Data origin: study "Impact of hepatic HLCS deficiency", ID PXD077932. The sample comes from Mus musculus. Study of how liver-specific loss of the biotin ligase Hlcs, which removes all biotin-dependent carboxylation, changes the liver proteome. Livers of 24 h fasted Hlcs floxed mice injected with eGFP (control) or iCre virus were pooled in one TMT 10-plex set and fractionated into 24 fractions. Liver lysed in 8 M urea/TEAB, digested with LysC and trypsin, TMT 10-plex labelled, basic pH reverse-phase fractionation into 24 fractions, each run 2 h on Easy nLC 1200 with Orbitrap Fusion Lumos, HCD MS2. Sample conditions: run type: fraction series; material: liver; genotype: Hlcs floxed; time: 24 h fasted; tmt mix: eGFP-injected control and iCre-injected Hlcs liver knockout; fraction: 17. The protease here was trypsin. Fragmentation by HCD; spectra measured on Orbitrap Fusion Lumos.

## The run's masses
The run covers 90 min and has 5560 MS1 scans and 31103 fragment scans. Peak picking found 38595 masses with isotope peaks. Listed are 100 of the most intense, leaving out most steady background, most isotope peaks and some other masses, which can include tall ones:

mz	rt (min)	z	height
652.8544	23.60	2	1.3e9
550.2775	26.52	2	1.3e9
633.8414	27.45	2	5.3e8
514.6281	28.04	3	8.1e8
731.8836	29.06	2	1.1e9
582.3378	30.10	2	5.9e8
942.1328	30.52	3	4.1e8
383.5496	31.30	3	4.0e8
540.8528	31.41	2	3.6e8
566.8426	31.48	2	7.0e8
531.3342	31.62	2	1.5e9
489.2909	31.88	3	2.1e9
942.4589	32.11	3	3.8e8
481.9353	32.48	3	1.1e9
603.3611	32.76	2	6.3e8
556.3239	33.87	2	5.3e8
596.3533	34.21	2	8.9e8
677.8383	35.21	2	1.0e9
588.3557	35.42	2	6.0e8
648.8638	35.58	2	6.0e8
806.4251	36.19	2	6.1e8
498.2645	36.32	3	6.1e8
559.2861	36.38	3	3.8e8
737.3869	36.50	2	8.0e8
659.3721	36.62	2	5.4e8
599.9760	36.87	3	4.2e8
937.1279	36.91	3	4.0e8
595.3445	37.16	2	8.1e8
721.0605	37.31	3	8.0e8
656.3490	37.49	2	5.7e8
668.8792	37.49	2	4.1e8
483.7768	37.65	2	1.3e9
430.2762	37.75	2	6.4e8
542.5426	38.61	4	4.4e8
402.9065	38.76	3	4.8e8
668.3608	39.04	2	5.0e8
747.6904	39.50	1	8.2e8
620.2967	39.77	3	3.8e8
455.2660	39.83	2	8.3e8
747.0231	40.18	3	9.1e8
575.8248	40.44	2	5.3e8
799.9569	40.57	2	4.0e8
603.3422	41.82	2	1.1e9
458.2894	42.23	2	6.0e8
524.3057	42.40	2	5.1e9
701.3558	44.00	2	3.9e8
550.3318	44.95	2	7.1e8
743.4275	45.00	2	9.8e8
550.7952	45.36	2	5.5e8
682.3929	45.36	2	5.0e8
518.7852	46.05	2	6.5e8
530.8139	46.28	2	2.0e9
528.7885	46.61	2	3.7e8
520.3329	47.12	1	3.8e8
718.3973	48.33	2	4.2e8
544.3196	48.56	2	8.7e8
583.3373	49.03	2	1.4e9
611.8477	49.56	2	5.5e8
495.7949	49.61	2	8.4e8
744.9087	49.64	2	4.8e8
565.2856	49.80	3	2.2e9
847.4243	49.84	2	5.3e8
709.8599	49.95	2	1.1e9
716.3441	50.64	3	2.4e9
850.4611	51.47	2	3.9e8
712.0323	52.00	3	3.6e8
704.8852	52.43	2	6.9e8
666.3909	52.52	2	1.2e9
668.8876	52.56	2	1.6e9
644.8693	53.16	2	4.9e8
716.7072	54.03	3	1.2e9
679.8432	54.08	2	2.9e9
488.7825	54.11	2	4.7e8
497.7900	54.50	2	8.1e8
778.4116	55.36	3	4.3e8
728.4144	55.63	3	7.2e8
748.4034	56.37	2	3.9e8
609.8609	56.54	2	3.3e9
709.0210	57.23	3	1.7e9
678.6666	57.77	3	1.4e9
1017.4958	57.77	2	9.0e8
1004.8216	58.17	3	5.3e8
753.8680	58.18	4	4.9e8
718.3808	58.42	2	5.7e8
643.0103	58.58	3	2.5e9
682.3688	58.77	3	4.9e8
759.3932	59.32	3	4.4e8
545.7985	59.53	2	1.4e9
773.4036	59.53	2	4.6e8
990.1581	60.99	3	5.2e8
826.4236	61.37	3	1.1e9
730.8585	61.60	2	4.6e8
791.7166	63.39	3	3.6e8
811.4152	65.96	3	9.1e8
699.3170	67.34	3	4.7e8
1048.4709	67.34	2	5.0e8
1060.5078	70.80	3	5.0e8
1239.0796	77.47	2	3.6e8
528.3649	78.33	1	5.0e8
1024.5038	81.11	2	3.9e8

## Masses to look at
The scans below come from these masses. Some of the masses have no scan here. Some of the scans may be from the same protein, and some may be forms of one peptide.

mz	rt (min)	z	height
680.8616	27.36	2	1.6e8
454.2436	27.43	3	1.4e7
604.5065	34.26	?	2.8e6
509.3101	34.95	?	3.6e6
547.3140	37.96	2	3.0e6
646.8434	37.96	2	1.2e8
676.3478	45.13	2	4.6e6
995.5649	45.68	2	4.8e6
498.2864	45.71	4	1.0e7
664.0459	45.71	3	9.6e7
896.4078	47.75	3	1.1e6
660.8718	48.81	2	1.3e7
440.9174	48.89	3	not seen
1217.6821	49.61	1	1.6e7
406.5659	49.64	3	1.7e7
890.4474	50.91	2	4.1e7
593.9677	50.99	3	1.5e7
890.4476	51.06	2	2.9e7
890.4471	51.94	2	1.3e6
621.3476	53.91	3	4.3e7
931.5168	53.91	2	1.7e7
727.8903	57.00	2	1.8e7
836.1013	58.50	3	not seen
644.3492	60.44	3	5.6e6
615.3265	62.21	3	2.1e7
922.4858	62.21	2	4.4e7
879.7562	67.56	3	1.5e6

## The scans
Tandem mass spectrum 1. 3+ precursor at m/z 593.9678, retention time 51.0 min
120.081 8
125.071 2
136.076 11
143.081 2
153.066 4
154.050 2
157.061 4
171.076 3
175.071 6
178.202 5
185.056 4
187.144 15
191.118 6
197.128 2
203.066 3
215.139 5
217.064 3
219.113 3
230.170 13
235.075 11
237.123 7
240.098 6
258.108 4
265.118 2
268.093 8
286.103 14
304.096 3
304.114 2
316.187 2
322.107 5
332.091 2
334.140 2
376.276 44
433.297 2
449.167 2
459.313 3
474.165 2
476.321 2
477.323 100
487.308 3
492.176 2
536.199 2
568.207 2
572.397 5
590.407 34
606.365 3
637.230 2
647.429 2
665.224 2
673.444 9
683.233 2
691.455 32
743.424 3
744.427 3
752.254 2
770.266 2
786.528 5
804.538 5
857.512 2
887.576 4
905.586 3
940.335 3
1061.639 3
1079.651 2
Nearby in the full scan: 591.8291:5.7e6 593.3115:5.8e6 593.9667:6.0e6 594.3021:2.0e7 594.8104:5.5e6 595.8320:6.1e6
First choice: DSTYSM[Oxidation]SSTLTLTK[TMT6plex]
Probability correct: 99%
Runners-up: none close
Assigned peaks:
136.076,imm Y
175.071,a2
185.056,b2-H2O
187.144,TL-CO internal
197.128,TL-H2O internal
203.066,b2
215.139,TL internal
217.064,SM[Oxidation]-H2O internal
230.170,intact tag
235.075,SM[Oxidation] internal
237.123,TY-CO internal
265.118,TY internal
286.103,b3-H2O
304.096,SM[Oxidation]S-H2O internal
304.114,b3
316.187,TLT internal
322.107,SM[Oxidation]S internal
376.276,y1
449.167,b4-H2O
459.313,y2-H2O
477.323,y2
536.199,b5-H2O
572.397,y3-H2O
590.407,y3
673.444,y4-H2O
683.233,b6-H2O
691.455,y4
770.266,b7-H2O
786.528,y5-H2O
804.538,y5
887.576,y6-H2O
905.586,y6
1061.639,y8-H2O
1079.651,y8

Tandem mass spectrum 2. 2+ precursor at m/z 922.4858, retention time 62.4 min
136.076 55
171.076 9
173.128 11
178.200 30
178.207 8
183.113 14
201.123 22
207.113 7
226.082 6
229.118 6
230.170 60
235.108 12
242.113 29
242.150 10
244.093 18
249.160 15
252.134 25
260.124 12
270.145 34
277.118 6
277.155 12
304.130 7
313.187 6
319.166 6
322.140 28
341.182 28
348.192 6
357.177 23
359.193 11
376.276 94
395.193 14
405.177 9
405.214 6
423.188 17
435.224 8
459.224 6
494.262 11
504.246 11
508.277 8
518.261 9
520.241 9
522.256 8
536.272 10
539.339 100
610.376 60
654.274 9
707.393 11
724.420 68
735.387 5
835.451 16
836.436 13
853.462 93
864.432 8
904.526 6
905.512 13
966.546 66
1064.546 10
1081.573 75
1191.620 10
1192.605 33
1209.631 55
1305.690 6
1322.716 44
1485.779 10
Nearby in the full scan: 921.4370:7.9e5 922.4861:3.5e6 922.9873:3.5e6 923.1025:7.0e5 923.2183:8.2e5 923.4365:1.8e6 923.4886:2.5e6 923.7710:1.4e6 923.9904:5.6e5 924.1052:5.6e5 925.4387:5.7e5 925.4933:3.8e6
First choice: VTSAYLQDIENAYK[TMT6plex]
Probability correct: 99%
Runners-up: none close
Assigned peaks:
136.076,imm Y
173.128,a2
183.113,b2-H2O
201.123,b2
207.113,AY-CO internal
229.118,DI internal
230.170,intact tag
235.108,AY internal
242.113,TSA-H2O internal
242.150,LQ internal
244.093,QD internal
249.160,YL-CO internal
260.124,TSA internal
270.145,b3-H2O
277.155,YL internal
304.130,SAY-H2O internal
322.140,SAY internal
341.182,b4-H2O
348.192,AYL internal
357.177,LQD internal
359.193,b4
376.276,y1
405.214,YLQ internal
423.188,TSAY internal
435.224,SAYL internal
494.262,a5
504.246,b5-H2O
520.241,YLQD internal
522.256,b5
539.339,y2
610.376,y3
707.393,y4-NH3
724.420,y4
835.451,y5-H2O
836.436,y5-NH3
853.462,y5
864.432,y13-NH3^2
966.546,y6
1064.546,y7-NH3
1081.573,y7
1191.620,y8-H2O
1192.605,y8-NH3
1209.631,y8
1305.690,y9-NH3
1322.716,y9
1485.779,y10

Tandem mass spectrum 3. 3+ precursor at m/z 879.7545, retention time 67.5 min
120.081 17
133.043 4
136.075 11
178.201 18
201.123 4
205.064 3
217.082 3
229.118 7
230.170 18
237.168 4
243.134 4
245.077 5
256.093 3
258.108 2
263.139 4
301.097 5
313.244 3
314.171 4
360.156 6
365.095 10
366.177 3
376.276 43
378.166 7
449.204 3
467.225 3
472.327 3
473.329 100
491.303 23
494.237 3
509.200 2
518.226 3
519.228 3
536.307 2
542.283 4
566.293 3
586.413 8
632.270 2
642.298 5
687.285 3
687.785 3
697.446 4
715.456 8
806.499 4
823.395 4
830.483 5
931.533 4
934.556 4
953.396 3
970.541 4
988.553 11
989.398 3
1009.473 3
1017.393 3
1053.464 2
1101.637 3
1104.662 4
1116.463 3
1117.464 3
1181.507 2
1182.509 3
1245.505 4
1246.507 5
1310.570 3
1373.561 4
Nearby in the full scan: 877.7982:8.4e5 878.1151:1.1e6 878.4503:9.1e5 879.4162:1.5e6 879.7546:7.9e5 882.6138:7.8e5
First choice: M[Oxidation]GC[Carbamidomethyl]WSIEHVEQYLGTDELPK[TMT6plex]
Probability correct: 99%
Runners-up: none close
Assigned peaks:
133.043,imm C(cam)
136.075,imm Y
201.123,SI internal
205.064,b2
217.082,TD internal
229.118,VE internal
230.170,intact tag
237.168,y2^2
243.134,IE internal
245.077,DE internal
258.108,EQ internal
301.097,b3-CH4SO
365.095,b3
366.177,EHV internal
376.276,y1
467.225,SIEH internal
473.329,y2
494.237,HVEQ internal
509.200,b8^2
586.413,y3
687.285,b11^2
687.785,b11^2 M+1
697.446,y4-H2O
715.456,y4
830.483,y5
931.533,y6
953.396,b16-NH3^2
970.541,y7-H2O
988.553,y7
989.398,a8
1017.393,b8
1101.637,y8
1116.463,b9
1117.464,b9 M+1
1181.507,b10-CH4SO
1182.509,b10-CH4SO M+1
1245.505,b10
1246.507,b10 M+1
1373.561,b11

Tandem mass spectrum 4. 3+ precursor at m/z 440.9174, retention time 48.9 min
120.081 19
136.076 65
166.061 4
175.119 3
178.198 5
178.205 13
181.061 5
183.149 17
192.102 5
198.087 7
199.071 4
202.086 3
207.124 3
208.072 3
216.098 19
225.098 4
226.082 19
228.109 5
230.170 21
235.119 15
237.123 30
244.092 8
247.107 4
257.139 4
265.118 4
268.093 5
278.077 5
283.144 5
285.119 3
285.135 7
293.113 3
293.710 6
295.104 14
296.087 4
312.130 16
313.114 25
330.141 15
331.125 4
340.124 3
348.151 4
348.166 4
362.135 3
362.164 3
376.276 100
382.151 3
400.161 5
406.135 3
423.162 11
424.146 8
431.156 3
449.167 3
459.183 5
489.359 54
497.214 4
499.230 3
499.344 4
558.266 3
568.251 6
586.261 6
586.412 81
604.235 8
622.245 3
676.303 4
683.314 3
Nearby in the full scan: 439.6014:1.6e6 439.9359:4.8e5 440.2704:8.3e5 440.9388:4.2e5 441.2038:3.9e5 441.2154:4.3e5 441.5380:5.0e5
First choice: ENSQYLPIK[TMT6plex]
Probability correct: 99%
Runners-up: none close
Assigned peaks:
136.076,imm Y
216.098,a2
226.082,b2-H2O
230.170,intact tag
244.092,b2
293.710,y3^2
312.130,NSQ-H2O internal
313.114,b3-H2O
330.141,NSQ internal
331.125,b3
376.276,y1
459.183,b4
489.359,y2
586.412,y3
604.235,b5-H2O
622.245,b5

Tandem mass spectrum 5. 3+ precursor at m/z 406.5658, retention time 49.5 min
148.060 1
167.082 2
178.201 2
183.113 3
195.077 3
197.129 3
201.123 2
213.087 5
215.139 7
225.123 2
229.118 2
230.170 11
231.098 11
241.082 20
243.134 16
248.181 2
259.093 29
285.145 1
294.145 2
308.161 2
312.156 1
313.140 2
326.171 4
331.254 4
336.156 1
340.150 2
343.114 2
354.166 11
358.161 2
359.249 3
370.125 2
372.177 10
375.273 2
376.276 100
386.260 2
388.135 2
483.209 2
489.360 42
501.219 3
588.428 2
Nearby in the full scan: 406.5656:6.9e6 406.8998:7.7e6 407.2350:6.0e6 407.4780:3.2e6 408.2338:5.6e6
First choice: EELEEVIK[TMT6plex]
Probability correct: 98%
Runners-up: none close
Assigned peaks:
201.123,EV-CO internal
215.139,EL-CO internal
225.123,EL-H2O internal
229.118,EV internal
230.170,intact tag
231.098,a2
241.082,b2-H2O
243.134,EL internal
259.093,b2
340.150,EEV-H2O internal
354.166,b3-H2O
358.161,EEV internal
359.249,y1-NH3
372.177,b3
376.276,y1
483.209,b4-H2O
489.360,y2
501.219,b4
588.428,y3

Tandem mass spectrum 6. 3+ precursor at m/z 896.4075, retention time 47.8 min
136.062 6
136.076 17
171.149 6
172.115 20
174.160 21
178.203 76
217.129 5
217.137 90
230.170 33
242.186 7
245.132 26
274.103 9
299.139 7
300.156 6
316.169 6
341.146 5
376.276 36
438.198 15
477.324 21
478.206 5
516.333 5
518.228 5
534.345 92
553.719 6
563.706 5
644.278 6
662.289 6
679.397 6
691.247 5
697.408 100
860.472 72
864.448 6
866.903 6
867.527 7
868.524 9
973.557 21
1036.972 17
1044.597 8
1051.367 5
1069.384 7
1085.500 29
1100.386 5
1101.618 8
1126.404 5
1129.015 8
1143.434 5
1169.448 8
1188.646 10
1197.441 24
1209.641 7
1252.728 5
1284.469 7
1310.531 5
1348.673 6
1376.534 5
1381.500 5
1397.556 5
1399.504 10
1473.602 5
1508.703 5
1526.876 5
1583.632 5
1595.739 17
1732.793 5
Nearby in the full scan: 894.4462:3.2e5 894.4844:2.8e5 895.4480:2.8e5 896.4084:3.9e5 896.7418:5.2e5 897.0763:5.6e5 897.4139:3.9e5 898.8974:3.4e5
First choice: MLADSPPQDHSC[Carbamidomethyl]C[Carbamidomethyl]SGALYYGTK[TMT6plex]
Probability correct: 99%
Runners-up: none close
Assigned peaks:
136.076,imm Y
217.137,a2
230.170,intact tag
245.132,b2
274.103,ADS internal
300.156,LAD internal
316.169,b3
341.146,PQD internal
376.276,y1
438.198,PPQD internal
477.324,y2
478.206,PQDH internal
516.333,y3-H2O
518.228,b5
534.345,y3
662.289,PPQDHS internal
679.397,y4-H2O
697.408,y4
860.472,y5
866.903,y13^2
973.557,y6
1036.972,y16^2
1044.597,y7
1085.500,y17^2
1101.618,y8
1129.015,y18^2
1188.646,y9
1348.673,y10
1508.703,y11
1595.739,y12
1732.793,y13

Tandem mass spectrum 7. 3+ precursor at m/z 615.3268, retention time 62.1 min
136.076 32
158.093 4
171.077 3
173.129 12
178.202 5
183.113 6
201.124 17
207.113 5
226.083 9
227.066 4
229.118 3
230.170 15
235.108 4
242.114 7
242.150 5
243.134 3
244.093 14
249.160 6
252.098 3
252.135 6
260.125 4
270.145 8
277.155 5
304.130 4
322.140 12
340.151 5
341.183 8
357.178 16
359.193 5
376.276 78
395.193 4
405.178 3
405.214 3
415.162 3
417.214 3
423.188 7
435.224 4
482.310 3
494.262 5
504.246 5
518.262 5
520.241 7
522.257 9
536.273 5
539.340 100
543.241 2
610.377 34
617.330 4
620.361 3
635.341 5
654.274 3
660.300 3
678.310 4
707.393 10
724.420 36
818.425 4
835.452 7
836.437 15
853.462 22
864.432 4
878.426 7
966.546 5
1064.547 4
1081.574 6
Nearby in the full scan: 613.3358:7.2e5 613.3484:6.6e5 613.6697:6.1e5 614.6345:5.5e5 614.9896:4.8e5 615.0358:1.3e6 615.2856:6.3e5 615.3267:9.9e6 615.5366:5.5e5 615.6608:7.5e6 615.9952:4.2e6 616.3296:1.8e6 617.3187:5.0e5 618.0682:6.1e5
The same neutral mass as scan 2, at another charge and at about the same time. Shared peaks include scan 2's b5, y1, y2, y3, y4, y5, y6 and y7.
First choice: VTSAYLQDIENAYK[TMT6plex]
Probability correct: 99%
Runners-up: none close
Assigned peaks:
136.076,imm Y
173.129,a2
183.113,b2-H2O
201.124,b2
207.113,AY-CO internal
229.118,DI internal
230.170,intact tag
235.108,AY internal
242.114,TSA-H2O internal
242.150,LQ internal
243.134,IE internal
244.093,QD internal
249.160,YL-CO internal
260.125,TSA internal
270.145,b3-H2O
277.155,YL internal
304.130,SAY-H2O internal
322.140,SAY internal
341.183,b4-H2O
357.178,LQD internal
359.193,b4
376.276,y1
405.214,YLQ internal
423.188,TSAY internal
435.224,SAYL internal
494.262,a5
504.246,b5-H2O
520.241,YLQD internal
522.257,b5
539.340,y2
610.377,y3
617.330,b6-H2O
635.341,b6
707.393,y4-NH3
724.420,y4
835.452,y5-H2O
836.437,y5-NH3
853.462,y5
864.432,y13-NH3^2
878.426,b8
966.546,y6
1064.547,y7-NH3
1081.574,y7

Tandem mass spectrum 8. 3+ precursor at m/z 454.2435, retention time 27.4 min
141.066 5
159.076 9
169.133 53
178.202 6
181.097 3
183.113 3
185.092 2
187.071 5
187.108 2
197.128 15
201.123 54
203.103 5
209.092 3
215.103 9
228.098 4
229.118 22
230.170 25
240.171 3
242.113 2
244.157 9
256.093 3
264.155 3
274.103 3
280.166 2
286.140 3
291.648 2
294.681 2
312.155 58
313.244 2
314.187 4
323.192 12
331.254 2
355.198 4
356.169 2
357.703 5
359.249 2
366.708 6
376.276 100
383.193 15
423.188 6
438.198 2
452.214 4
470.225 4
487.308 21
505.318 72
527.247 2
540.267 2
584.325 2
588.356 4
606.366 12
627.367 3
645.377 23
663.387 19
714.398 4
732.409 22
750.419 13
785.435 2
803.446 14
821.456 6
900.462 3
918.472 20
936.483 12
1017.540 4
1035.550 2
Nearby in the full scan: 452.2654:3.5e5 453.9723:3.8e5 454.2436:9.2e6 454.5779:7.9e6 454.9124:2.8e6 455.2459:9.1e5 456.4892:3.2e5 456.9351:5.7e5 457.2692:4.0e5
First choice: VEPVDASGTEK[TMT6plex]
Probability correct: 99%
Runners-up: none close
Assigned peaks:
141.066,AS-H2O internal
159.076,AS internal
169.133,PV-CO internal
187.071,DA internal
187.108,VD-CO internal
197.128,PV internal
201.123,a2
215.103,VD internal
229.118,b2
230.170,intact tag
244.157,y2-H2O^2
256.093,DAS-H2O internal
274.103,DAS internal
286.140,VDA internal
294.681,y3-H2O^2
312.155,PVD internal
323.192,y4-H2O^2
359.249,y1-NH3
366.708,y5-H2O^2
376.276,y1
383.193,PVDA internal
470.225,PVDAS internal
487.308,y2-H2O
505.318,y2
527.247,PVDASG internal
540.267,b5
588.356,y3-H2O
606.366,y3
645.377,y4-H2O
663.387,y4
732.409,y5-H2O
750.419,y5
803.446,y6-H2O
821.456,y6
918.472,y7-H2O
936.483,y7
1017.540,y8-H2O
1035.550,y8

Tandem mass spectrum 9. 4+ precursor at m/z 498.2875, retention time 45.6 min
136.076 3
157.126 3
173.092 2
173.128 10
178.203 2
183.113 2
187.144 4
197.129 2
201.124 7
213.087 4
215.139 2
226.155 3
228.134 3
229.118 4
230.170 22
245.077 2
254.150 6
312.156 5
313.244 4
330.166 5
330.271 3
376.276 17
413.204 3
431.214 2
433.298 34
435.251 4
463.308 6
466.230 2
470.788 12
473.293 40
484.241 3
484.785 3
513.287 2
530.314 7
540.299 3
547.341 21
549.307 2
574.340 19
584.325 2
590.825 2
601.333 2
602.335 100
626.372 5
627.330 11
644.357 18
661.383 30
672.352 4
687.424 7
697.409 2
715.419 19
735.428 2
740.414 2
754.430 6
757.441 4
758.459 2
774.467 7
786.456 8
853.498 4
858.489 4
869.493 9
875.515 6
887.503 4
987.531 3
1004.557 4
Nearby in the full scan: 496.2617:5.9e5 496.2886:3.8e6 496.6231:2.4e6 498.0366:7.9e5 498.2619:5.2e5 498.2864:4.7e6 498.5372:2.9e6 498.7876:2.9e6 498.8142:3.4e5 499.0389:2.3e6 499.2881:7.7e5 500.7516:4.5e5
First choice: K[TMT6plex]DEIATVETINNGK[TMT6plex]
Probability correct: 95%
Runners-up: none close
Assigned peaks:
173.092,AT internal
173.128,TV-CO internal
183.113,TV-H2O internal
187.144,TI-CO internal
197.129,TI-H2O internal
201.124,TV internal
215.139,TI internal
228.134,IN internal
229.118,VE internal
230.170,intact tag
245.077,DE internal
312.156,TVE-H2O internal
330.166,TVE internal
330.271,a1
376.276,y1
431.214,TVET internal
433.298,y2
435.251,b6-H2O^2
473.293,b2
484.785,b7-H2O^2
530.314,y3-NH3
547.341,y3
549.307,b8-H2O^2
574.340,a3
584.325,b3-H2O
602.335,b3
644.357,y4-NH3
661.383,y4
687.424,a4
697.409,b4-H2O
715.419,b4
757.441,y5-NH3
758.459,a5
774.467,y5
786.456,b5
858.489,y6-NH3
869.493,b6-H2O
875.515,y6
887.503,b6
987.531,y7-NH3
1004.557,y7

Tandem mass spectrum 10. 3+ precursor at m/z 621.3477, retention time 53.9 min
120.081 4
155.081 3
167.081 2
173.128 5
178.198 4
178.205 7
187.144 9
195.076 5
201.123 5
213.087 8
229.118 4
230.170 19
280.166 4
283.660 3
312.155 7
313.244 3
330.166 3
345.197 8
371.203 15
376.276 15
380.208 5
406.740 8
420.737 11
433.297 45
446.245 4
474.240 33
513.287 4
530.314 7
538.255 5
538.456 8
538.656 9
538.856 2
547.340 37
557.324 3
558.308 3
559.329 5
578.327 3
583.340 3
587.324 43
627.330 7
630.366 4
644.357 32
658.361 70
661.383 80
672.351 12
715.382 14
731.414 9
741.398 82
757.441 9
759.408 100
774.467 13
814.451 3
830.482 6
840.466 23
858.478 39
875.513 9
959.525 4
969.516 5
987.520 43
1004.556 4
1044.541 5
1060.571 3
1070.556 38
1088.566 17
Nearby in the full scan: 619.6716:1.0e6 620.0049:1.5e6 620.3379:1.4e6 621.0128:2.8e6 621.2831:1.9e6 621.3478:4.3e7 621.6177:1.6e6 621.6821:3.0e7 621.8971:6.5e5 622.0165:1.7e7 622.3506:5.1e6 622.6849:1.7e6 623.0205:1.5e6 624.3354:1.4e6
Relative to scan 9, the neutral mass is about 128.10 Da lighter. Recurring here: scan 9's y1, y2, y3, y4, y5, y6 and y7. Moved by the same mass: that scan's b2 to 345.197 (b1 here), b3 to 474.240 (b2 here), b4 to 587.324 (b3 here), b5 to 658.361 (b4 here), b6 to 759.408 (b5 here).
First choice: [TMT6plex]-DEIATVETINNGK[TMT6plex]
Probability correct: 99%
Runners-up: none close
Assigned peaks:
173.128,TV-CO internal
201.123,TV internal
229.118,VE internal
230.170,intact tag
312.155,TVE-H2O internal
330.166,TVE internal
345.197,b1
376.276,y1
433.297,y2
446.245,a2
474.240,b2
530.314,y3-NH3
547.340,y3
559.329,a3
587.324,b3
630.366,a4
644.357,y4-NH3
658.361,b4
661.383,y4
731.414,a5
741.398,b5-H2O
757.441,y5-NH3
759.408,b5
774.467,y5
830.482,a6
840.466,b6-H2O
858.478,b6
875.513,y6
959.525,a7
969.516,b7-H2O
987.520,b7
1004.556,y7
1060.571,a8
1070.556,b8-H2O
1088.566,b8

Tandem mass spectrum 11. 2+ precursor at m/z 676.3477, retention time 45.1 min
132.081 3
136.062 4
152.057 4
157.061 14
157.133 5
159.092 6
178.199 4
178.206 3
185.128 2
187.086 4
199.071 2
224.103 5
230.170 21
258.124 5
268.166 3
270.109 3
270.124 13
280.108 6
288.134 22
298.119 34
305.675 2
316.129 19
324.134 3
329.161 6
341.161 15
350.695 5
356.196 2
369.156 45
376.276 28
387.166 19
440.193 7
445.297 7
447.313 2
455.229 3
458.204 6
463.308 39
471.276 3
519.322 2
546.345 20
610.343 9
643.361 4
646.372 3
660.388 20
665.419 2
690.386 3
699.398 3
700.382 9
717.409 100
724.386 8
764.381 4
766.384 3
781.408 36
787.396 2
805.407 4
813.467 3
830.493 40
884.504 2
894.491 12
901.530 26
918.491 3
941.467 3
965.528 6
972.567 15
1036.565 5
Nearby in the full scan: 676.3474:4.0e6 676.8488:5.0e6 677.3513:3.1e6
First choice: EWAALGNM[Oxidation]SK[TMT6plex]
Probability correct: 99%
Runners-up: none close
Assigned peaks:
157.133,AL-CO internal
159.092,imm W
185.128,AL internal
230.170,intact tag
258.124,WA internal
288.134,a2
298.119,b2-H2O
316.129,b2
329.161,WAA internal
369.156,b3-H2O
376.276,y1
387.166,b3
440.193,b4-H2O
445.297,y2-H2O
458.204,b4
463.308,y2
546.345,y3-CH4SO
610.343,y3
660.388,y4-CH4SO
717.409,y5-CH4SO
724.386,y4
764.381,y5-NH3
781.408,y5
830.493,y6-CH4SO
894.491,y6
901.530,y7-CH4SO
965.528,y7
972.567,y8-CH4SO
1036.565,y8

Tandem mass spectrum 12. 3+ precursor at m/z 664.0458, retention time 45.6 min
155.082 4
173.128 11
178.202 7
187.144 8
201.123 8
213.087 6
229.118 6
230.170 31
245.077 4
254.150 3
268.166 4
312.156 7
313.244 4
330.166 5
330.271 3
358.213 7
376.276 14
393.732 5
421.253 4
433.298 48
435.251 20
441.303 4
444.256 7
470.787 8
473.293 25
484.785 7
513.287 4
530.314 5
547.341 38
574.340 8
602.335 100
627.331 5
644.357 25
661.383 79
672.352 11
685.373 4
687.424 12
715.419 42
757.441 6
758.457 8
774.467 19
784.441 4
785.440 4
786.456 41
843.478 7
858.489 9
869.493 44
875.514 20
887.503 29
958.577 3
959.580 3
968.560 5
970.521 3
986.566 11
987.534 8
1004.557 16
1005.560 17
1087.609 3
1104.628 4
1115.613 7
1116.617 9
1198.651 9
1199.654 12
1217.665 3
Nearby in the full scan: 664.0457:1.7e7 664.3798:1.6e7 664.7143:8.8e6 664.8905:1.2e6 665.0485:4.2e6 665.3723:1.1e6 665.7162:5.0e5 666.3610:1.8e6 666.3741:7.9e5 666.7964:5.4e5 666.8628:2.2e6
The same neutral mass as scan 9, in a different charge state and at about the same time. The peaks in common include that scan's b6, y1, y2, y3, y4, y5, y6 and y7.
First choice: K[TMT6plex]DEIATVETINNGK[TMT6plex]
Probability correct: 90%
Runners-up: [TMT6plex]-KDEIATVETINNGK[TMT6plex] (confidence 10%)
The doubt is over which residue is modified.
Assigned peaks (first sequence):
173.128,TV-CO internal
201.123,TV internal
229.118,VE internal
230.170,intact tag
245.077,DE internal
312.156,TVE-H2O internal
330.166,TVE internal
330.271,a1
358.213,b4^2
376.276,y1
393.732,b5^2
433.298,y2
435.251,b6-H2O^2
444.256,b6^2
473.293,b2
484.785,b7-H2O^2
530.314,y3-NH3
547.341,y3
574.340,a3
602.335,b3
644.357,y4-NH3
661.383,y4
687.424,a4
715.419,b4
757.441,y5-NH3
758.457,a5
774.467,y5
786.456,b5
858.489,y6-NH3
869.493,b6-H2O
875.514,y6
887.503,b6
958.577,a7
959.580,a7 M+1
968.560,b7-H2O
986.566,b7
987.534,y7-NH3
1004.557,y7
1005.560,y7 M+1
1115.613,b8
1116.617,b8 M+1
1198.651,b9-H2O
1199.654,b9-H2O M+1

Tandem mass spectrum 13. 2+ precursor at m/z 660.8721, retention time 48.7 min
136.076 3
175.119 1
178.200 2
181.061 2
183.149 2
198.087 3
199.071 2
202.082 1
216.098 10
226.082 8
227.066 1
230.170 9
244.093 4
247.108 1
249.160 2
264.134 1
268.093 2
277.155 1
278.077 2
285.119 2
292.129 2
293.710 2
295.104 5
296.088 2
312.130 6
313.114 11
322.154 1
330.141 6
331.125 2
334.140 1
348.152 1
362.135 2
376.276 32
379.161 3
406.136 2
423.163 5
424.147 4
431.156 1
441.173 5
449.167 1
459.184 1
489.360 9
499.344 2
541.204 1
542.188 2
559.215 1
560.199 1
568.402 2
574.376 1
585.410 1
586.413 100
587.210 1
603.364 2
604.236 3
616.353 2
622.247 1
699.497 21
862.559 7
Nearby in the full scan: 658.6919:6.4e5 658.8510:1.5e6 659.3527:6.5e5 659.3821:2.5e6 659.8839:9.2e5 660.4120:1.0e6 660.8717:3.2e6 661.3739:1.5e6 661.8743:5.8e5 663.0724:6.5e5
Same neutral mass as scan 4, in a different charge state and at about the same time. The peaks in common include that scan's b2, b3, b4, b5, y1, y2 and y3.
First choice: ENSQYLPIK[TMT6plex]
Probability correct: 99%
Runners-up: none close
Assigned peaks:
136.076,imm Y
202.082,NS internal
216.098,a2
226.082,b2-H2O
227.066,b2-NH3
230.170,intact tag
244.093,b2
249.160,YL-CO internal
264.134,QY-CO internal
277.155,YL internal
292.129,QY internal
312.130,NSQ-H2O internal
313.114,b3-H2O
330.141,NSQ internal
331.125,b3
376.276,y1
379.161,SQY internal
441.173,b4-H2O
459.184,b4
489.360,y2
568.402,y3-H2O
586.413,y3
604.236,b5-H2O
622.247,b5
699.497,y4
862.559,y5

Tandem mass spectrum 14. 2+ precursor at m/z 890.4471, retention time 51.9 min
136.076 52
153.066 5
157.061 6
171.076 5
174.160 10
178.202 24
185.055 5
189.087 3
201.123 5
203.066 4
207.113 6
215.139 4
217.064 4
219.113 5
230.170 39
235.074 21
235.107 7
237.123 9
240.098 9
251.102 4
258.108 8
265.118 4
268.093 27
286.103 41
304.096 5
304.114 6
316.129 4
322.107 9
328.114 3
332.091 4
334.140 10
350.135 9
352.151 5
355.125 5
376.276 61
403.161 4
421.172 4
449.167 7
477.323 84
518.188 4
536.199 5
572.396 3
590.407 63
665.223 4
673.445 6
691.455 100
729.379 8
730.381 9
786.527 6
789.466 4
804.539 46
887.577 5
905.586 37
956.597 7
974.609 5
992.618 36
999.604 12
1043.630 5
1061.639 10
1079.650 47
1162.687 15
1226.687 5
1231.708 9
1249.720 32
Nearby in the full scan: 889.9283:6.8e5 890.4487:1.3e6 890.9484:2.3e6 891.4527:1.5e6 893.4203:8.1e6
Same neutral mass as scan 1, at another charge. Shared peaks include that scan's b3, y1, y2, y3, y4, y5, y6 and y8.
First choice: DSTYSM[Oxidation]SSTLTLTK[TMT6plex]
Probability correct: 99%
Runners-up: none close
Assigned peaks:
136.076,imm Y
171.076,ST-H2O internal
185.055,b2-H2O
189.087,ST internal
203.066,b2
215.139,TL internal
217.064,SM[Oxidation]-H2O internal
230.170,intact tag
235.074,SM[Oxidation] internal
237.123,TY-CO internal
251.102,YS internal
265.118,TY internal
286.103,b3-H2O
304.096,SM[Oxidation]S-H2O internal
304.114,b3
322.107,SM[Oxidation]S internal
334.140,STY-H2O internal
352.151,STY internal
376.276,y1
449.167,b4-H2O
477.323,y2
536.199,b5-H2O
572.396,y3-H2O
590.407,y3
673.445,y4-H2O
691.455,y4
730.381,y11-NH3^2
786.527,y5-H2O
804.539,y5
887.577,y6-H2O
905.586,y6
974.609,y7-H2O
992.618,y7
1061.639,y8-H2O
1079.650,y8
1162.687,y9-CH4SO
1226.687,y9
1249.720,y10-CH4SO

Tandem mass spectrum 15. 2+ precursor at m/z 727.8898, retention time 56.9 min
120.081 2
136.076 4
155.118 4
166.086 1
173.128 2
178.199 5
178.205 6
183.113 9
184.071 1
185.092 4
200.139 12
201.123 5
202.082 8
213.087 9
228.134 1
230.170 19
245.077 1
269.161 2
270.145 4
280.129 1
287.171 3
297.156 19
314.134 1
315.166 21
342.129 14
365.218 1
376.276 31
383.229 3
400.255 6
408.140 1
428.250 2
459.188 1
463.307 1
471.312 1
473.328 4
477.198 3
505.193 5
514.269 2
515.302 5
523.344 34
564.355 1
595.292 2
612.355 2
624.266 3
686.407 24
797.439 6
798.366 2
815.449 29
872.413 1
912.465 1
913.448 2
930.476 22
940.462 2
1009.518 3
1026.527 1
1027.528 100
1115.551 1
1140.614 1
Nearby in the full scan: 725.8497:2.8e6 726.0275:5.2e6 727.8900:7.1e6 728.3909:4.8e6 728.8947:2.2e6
First choice: ISNIPDEYFK[TMT6plex]
Probability correct: 99%
Runners-up: none close
Assigned peaks:
120.081,imm F
136.076,imm Y
173.128,a2
183.113,b2-H2O
184.071,SN-H2O internal
185.092,PD-CO internal
200.139,NI-CO internal
201.123,b2
202.082,SN internal
213.087,PD internal
228.134,NI internal
230.170,intact tag
245.077,DE internal
287.171,a3
297.156,b3-H2O
315.166,b3
342.129,PDE internal
376.276,y1
400.255,a4
408.140,DEY internal
428.250,b4
505.193,PDEY internal
514.269,y6^2
523.344,y2
686.407,y3
797.439,y4-H2O
815.449,y4
912.465,y5-H2O
913.448,y5-NH3
930.476,y5
1009.518,y6-H2O
1027.528,y6
1140.614,y7

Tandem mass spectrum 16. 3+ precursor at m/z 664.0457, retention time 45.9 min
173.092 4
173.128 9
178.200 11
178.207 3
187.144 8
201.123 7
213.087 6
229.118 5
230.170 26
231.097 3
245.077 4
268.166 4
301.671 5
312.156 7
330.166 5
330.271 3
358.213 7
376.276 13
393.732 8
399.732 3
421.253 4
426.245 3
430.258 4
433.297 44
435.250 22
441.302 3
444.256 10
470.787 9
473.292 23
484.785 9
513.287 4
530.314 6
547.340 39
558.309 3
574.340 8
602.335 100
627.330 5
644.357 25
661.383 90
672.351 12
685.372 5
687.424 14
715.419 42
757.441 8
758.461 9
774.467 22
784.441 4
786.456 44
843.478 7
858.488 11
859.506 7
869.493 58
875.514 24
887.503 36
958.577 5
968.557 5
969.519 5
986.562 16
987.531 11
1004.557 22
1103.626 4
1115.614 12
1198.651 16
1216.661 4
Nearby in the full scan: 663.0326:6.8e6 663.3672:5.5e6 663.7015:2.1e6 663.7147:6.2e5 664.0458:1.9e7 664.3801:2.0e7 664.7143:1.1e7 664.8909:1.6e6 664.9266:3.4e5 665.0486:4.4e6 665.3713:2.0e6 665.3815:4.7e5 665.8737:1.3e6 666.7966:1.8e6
Same precursor as scan 12 and at about the same time. Recurring here: scan 12's b8, y1, y2, y3, y4, y5, y6 and y7.
First choice: K[TMT6plex]DEIATVETINNGK[TMT6plex]
Probability correct: 90%
Runners-up: [TMT6plex]-KDEIATVETINNGK[TMT6plex] (confidence 5%)
The doubt is over which residue is modified.
Assigned peaks (first sequence):
173.092,AT internal
173.128,TV-CO internal
201.123,TV internal
213.087,ET-H2O internal
229.118,VE internal
230.170,intact tag
231.097,ET internal
245.077,DE internal
301.671,b3^2
312.156,TVE-H2O internal
330.166,TVE internal
330.271,a1
358.213,b4^2
376.276,y1
393.732,b5^2
433.297,y2
435.250,b6-H2O^2
444.256,b6^2
473.292,b2
484.785,b7-H2O^2
530.314,y3-NH3
547.340,y3
558.309,b8^2
574.340,a3
602.335,b3
644.357,y4-NH3
661.383,y4
687.424,a4
715.419,b4
757.441,y5-NH3
758.461,a5
774.467,y5
786.456,b5
858.488,y6-NH3
859.506,a6
869.493,b6-H2O
875.514,y6
887.503,b6
968.557,b7-H2O
987.531,y7-NH3
1004.557,y7
1103.626,y8
1115.614,b8
1198.651,b9-H2O
1216.661,b9

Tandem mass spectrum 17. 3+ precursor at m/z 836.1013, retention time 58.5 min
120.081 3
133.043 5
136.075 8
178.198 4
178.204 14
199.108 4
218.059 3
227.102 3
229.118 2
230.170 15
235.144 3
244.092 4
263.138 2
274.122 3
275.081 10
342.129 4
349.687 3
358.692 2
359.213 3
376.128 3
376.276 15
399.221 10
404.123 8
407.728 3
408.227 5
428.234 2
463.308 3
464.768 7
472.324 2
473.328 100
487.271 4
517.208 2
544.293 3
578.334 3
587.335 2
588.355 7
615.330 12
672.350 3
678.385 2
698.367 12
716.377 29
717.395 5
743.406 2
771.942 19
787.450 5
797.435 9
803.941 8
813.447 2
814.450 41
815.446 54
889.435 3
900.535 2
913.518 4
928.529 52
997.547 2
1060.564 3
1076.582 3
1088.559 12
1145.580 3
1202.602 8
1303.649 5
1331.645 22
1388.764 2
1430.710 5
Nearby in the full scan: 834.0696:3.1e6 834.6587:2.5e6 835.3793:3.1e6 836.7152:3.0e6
First choice: [TMT6plex]-EQGATVLC[Carbamidomethyl]GGEVYVPEDPK[TMT6plex]
Probability correct: 99%
Runners-up: none close
Assigned peaks:
133.043,imm C(cam)
136.075,imm Y
199.108,PE-CO internal
218.059,C[Carbamidomethyl]G internal
227.102,PE internal
229.118,EV internal
230.170,intact tag
235.144,VY-CO internal
244.092,GGE internal
263.138,VY internal
274.122,LC[Carbamidomethyl] internal
275.081,C[Carbamidomethyl]GG internal
342.129,PED internal
359.213,b1
376.276,y1
404.123,C[Carbamidomethyl]GGE internal
407.728,y5^2
473.328,y2
487.271,b2
544.293,b3
587.335,a4
588.355,y3
615.330,b4
672.350,y10-H2O^2
698.367,b5-H2O
716.377,b5
717.395,y4
787.450,a6
797.435,b6-H2O
814.450,y5
815.446,b6
900.535,a7
913.518,y6
928.529,b7
1060.564,a8
1076.582,y7
1088.559,b8
1145.580,b9
1202.602,b10
1303.649,a11
1331.645,b11
1430.710,b12

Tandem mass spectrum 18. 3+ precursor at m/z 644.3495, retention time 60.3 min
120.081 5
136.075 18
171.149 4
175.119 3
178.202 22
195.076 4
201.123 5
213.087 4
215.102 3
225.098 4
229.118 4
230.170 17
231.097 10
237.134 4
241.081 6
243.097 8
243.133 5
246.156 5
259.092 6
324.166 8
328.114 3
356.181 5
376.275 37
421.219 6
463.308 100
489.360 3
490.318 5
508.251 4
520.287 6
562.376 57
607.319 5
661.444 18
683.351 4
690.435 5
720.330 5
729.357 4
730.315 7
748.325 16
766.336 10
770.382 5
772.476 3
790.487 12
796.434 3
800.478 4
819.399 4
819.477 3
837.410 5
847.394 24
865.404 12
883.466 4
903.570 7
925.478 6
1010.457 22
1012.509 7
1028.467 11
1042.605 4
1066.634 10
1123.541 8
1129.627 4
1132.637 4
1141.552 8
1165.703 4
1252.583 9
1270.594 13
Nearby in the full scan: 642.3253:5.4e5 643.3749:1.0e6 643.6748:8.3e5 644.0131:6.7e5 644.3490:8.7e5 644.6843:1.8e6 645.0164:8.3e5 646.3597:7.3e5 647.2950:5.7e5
First choice: EESPVSHVYLEVVSK[TMT6plex]
Probability correct: 99%
Runners-up: none close
Assigned peaks:
136.075,imm Y
201.123,EV-CO internal
225.098,SH internal
229.118,EV internal
230.170,intact tag
231.097,a2
237.134,HV internal
241.081,b2-H2O
243.133,LE internal
259.092,b2
324.166,VSH internal
328.114,b3-H2O
376.275,y1
421.219,PVSH internal
463.308,y2
520.287,PVSHV internal
562.376,y3
661.444,y4
683.351,PVSHVY internal
748.325,b7-H2O
766.336,b7
772.476,y5-H2O
790.487,y5
837.410,a8
847.394,b8-H2O
865.404,b8
903.570,y6
1010.457,b9-H2O
1028.467,b9
1066.634,y7
1123.541,b10-H2O
1141.552,b10
1165.703,y8
1252.583,b11-H2O
1270.594,b11

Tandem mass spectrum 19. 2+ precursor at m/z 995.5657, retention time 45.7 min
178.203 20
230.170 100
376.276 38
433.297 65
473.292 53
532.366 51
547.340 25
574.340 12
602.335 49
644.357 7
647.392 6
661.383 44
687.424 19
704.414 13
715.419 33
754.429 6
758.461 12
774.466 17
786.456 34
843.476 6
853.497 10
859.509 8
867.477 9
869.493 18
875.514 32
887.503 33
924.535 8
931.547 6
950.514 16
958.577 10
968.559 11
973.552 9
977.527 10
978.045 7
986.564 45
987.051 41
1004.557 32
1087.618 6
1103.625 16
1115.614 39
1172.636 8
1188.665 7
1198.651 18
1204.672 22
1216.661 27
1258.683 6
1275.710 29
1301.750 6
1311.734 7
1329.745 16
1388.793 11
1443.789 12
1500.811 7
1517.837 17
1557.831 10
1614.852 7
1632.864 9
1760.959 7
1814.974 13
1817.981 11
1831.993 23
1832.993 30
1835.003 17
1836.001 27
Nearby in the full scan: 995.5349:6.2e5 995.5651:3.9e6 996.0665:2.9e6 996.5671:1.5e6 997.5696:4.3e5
The same neutral mass as scan 12, in a different charge state and at about the same time. Shared peaks include that scan's b8, y1, y2, y3, y4, y5, y6 and y7.
First choice: K[TMT6plex]DEIATVETINNGK[TMT6plex]
Probability correct: 98%
Runners-up: none close
Assigned peaks:
230.170,intact tag
376.276,y1
433.297,y2
473.292,b2
547.340,y3
574.340,a3
602.335,b3
644.357,y4-NH3
661.383,y4
687.424,a4
715.419,b4
758.461,a5
774.466,y5
786.456,b5
859.509,a6
869.493,b6-H2O
875.514,y6
887.503,b6
958.577,a7
968.559,b7-H2O
986.564,b7
987.051,precursor-NH3^2
1004.557,y7
1087.618,a8
1103.625,y8
1115.614,b8
1188.665,a9
1198.651,b9-H2O
1204.672,y9
1216.661,b9
1258.683,y10-NH3
1275.710,y10
1301.750,a10
1311.734,b10-H2O
1329.745,b10
1388.793,y11
1443.789,b11
1500.811,y12-NH3
1517.837,y12
1557.831,b12
1614.852,b13
1632.864,y13

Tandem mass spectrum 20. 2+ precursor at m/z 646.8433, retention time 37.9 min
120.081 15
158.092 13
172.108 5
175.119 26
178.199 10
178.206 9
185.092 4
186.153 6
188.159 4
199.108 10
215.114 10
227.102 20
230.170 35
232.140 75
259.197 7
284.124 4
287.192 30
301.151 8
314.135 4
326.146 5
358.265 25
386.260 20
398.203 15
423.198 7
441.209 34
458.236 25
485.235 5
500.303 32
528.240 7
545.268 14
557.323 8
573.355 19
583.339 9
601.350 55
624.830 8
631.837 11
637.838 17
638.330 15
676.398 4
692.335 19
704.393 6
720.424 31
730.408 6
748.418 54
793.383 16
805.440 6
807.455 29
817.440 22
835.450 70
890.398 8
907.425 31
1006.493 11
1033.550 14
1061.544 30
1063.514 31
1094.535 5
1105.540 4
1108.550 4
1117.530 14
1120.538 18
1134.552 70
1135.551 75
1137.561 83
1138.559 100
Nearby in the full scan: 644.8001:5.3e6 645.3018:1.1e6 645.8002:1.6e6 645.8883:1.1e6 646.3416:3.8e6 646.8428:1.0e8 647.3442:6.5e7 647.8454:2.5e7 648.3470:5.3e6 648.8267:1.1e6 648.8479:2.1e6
First choice: [TMT6plex]-GVNTFSPEGR
Probability correct: 99%
Runners-up: none close
Assigned peaks:
120.081,imm F
158.092,y1-NH3
175.119,y1
185.092,SP internal
199.108,PE-CO internal
215.114,y2-NH3
227.102,PE internal
230.170,intact tag
232.140,y2
259.197,a1
284.124,PEG internal
287.192,b1
314.135,SPE internal
358.265,a2
386.260,b2
441.209,y4-NH3
458.236,y4
500.303,b3
528.240,y5-NH3
545.268,y5
573.355,a4
583.339,b4-H2O
601.350,b4
637.838,precursor-H2O^2
638.330,precursor-NH3^2
692.335,y6
720.424,a5
730.408,b5-H2O
748.418,b5
793.383,y7
807.455,a6
817.440,b6-H2O
835.450,b6
890.398,y8-NH3
907.425,y8
1006.493,y9
1033.550,a8
1061.544,b8

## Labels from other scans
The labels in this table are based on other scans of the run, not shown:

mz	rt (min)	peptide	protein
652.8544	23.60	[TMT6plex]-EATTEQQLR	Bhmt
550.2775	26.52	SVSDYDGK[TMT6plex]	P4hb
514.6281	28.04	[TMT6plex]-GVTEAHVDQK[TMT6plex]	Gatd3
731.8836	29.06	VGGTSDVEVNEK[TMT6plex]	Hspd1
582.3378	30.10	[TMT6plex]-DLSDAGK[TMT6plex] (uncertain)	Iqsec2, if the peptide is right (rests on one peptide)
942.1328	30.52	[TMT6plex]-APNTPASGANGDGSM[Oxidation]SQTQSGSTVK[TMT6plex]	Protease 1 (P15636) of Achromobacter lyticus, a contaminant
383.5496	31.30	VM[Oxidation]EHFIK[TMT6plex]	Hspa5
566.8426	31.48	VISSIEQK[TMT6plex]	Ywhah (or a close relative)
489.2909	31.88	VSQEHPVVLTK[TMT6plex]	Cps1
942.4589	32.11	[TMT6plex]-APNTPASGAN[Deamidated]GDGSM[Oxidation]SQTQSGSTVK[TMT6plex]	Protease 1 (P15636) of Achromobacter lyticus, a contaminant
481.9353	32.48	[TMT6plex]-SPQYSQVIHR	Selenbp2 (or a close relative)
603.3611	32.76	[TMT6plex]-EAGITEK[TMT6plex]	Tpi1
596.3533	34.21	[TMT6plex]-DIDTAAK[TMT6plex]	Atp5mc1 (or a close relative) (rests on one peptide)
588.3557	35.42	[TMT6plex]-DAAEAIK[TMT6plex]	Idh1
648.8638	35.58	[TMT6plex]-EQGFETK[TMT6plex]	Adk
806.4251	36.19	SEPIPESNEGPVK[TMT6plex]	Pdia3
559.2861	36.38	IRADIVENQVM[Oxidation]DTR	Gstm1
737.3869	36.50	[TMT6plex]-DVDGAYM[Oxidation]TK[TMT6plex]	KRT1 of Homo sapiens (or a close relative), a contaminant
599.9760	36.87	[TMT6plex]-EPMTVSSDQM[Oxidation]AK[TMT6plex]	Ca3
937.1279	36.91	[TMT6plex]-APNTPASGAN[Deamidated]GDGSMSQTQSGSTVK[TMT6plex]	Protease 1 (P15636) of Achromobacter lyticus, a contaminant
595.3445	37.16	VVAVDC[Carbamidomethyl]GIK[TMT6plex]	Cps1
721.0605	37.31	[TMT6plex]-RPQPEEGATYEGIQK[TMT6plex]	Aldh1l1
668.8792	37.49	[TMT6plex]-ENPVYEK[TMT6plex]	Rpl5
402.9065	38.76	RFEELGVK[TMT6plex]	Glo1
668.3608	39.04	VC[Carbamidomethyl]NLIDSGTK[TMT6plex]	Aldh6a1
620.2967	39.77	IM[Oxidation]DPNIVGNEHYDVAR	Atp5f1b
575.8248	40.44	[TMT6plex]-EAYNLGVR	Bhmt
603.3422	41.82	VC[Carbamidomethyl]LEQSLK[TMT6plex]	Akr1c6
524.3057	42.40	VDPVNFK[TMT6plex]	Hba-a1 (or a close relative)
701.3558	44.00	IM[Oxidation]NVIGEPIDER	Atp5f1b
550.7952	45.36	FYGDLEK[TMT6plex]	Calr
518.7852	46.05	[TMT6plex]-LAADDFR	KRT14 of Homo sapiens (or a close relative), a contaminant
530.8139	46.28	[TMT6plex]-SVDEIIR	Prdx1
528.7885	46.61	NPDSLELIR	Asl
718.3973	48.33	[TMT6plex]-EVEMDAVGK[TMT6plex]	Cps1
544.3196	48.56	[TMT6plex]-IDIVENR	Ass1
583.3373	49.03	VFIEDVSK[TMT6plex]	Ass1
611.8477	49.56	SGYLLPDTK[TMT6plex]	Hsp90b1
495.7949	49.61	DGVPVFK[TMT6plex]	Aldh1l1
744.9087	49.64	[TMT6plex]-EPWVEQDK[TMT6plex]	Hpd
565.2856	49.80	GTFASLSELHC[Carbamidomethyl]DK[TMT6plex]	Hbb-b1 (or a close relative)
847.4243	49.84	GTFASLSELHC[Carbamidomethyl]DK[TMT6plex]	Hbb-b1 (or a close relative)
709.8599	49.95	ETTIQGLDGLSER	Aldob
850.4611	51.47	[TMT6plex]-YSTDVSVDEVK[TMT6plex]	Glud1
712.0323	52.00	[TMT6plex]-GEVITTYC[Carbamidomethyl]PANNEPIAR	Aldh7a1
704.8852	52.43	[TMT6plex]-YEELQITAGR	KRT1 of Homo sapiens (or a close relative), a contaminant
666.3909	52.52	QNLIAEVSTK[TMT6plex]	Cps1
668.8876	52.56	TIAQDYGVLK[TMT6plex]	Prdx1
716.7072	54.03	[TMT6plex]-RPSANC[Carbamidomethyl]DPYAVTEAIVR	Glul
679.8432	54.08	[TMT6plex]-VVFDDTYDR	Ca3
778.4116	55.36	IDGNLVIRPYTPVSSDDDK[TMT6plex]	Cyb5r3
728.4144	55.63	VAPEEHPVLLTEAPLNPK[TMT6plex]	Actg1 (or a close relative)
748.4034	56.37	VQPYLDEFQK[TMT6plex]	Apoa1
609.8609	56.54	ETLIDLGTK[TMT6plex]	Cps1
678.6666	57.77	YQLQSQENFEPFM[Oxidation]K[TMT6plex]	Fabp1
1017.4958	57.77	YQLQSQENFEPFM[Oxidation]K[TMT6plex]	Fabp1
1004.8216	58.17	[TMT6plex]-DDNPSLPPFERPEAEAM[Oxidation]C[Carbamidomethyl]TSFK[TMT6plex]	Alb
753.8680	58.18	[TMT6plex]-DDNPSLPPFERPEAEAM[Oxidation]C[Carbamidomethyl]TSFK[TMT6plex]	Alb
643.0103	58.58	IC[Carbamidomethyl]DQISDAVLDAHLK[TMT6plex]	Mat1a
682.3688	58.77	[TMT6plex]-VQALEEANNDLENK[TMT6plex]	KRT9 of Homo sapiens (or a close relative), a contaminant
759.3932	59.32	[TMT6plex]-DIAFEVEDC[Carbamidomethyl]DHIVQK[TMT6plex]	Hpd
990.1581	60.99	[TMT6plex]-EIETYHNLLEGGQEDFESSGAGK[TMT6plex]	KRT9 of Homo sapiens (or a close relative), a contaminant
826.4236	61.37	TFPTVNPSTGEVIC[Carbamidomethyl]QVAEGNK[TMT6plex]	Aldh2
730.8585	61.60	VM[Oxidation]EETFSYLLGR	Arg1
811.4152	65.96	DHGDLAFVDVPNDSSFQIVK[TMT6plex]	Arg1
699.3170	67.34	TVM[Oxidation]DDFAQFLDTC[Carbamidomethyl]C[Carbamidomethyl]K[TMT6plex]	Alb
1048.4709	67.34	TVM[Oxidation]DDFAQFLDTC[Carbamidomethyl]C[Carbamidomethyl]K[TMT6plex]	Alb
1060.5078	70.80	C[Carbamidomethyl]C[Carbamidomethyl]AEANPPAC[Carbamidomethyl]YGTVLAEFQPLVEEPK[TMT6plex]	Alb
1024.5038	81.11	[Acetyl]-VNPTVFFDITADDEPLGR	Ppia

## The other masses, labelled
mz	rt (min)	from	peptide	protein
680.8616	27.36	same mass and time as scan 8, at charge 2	VEPVDASGTEK[TMT6plex]	Aldh9a1
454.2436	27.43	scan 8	VEPVDASGTEK[TMT6plex]	Aldh9a1
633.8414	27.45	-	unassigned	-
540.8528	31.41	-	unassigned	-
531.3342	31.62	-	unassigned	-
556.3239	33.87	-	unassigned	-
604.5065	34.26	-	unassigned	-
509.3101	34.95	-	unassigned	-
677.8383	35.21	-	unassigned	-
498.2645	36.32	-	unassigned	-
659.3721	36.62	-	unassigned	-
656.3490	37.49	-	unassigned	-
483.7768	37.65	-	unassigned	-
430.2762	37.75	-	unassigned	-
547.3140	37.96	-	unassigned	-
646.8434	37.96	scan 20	[TMT6plex]-GVNTFSPEGR	Psma5
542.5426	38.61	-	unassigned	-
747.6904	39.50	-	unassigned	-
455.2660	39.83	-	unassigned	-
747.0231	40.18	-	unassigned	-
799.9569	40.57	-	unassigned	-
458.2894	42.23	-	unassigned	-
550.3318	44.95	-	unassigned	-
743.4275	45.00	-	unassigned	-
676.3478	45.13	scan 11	EWAALGNM[Oxidation]SK[TMT6plex]	Acbd3
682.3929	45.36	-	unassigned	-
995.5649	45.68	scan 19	K[TMT6plex]DEIATVETINNGK[TMT6plex]	Aldh9a1
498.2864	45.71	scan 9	K[TMT6plex]DEIATVETINNGK[TMT6plex]	Aldh9a1
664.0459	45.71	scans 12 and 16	K[TMT6plex]DEIATVETINNGK[TMT6plex] (site uncertain)	Aldh9a1
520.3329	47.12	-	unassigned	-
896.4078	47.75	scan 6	MLADSPPQDHSC[Carbamidomethyl]C[Carbamidomethyl]SGALYYGTK[TMT6plex]	Itih2
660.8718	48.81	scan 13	ENSQYLPIK[TMT6plex]	C5
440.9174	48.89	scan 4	ENSQYLPIK[TMT6plex]	C5
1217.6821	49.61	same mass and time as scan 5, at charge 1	EELEEVIK[TMT6plex]	Psma5 (or a close relative)
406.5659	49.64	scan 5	EELEEVIK[TMT6plex]	Psma5 (or a close relative)
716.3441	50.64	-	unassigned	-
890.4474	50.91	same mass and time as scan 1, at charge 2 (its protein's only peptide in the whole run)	DSTYSM[Oxidation]SSTLTLTK[TMT6plex]	Anti-colorectal carcinoma light chain (Q7TS98) (rests on one peptide)
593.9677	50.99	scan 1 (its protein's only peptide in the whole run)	DSTYSM[Oxidation]SSTLTLTK[TMT6plex]	Anti-colorectal carcinoma light chain (Q7TS98) (rests on one peptide)
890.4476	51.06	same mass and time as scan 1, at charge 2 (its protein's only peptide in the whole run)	DSTYSM[Oxidation]SSTLTLTK[TMT6plex]	Anti-colorectal carcinoma light chain (Q7TS98) (rests on one peptide)
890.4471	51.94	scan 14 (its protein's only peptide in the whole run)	DSTYSM[Oxidation]SSTLTLTK[TMT6plex]	Anti-colorectal carcinoma light chain (Q7TS98) (rests on one peptide)
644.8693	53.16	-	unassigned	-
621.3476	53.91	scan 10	[TMT6plex]-DEIATVETINNGK[TMT6plex]	Aldh9a1
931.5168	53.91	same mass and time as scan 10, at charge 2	[TMT6plex]-DEIATVETINNGK[TMT6plex]	Aldh9a1
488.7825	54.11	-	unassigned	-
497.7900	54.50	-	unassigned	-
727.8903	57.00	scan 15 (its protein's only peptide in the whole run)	ISNIPDEYFK[TMT6plex]	Lum (rests on one peptide)
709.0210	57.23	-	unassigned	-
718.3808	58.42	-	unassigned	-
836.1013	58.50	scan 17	[TMT6plex]-EQGATVLC[Carbamidomethyl]GGEVYVPEDPK[TMT6plex]	Aldh9a1
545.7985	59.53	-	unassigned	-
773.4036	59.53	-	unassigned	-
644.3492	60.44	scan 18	EESPVSHVYLEVVSK[TMT6plex]	C5
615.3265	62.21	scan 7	VTSAYLQDIENAYK[TMT6plex]	Ndufa10
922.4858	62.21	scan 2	VTSAYLQDIENAYK[TMT6plex]	Ndufa10
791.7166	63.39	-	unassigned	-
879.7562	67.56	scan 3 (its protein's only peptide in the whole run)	M[Oxidation]GC[Carbamidomethyl]WSIEHVEQYLGTDELPK[TMT6plex]	Hectd1 (rests on one peptide)
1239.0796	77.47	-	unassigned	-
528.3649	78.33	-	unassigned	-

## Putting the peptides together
- Scans 4, 13 and 18: 2 peptides of Complement C5 (C5, P06684). These scans cover residues 95-109 and 1124-1132 of its 1680 residues.
- Scans 5 and 20: 2 peptides of Proteasome subunit alpha type-5 (Psma5, Q9Z2U1). These scans cover residues 11-20 and 232-239 of its 241 residues. 1 of the peptides could also come from a close relative.
- Scans 8, 9, 10, 12, 16, 17 and 19: 4 peptides of 4-trimethylaminobutyraldehyde dehydrogenase (Aldh9a1, Q9JLJ2). These scans cover residues 20-30, 88-101 and 348-366 of its 494 residues.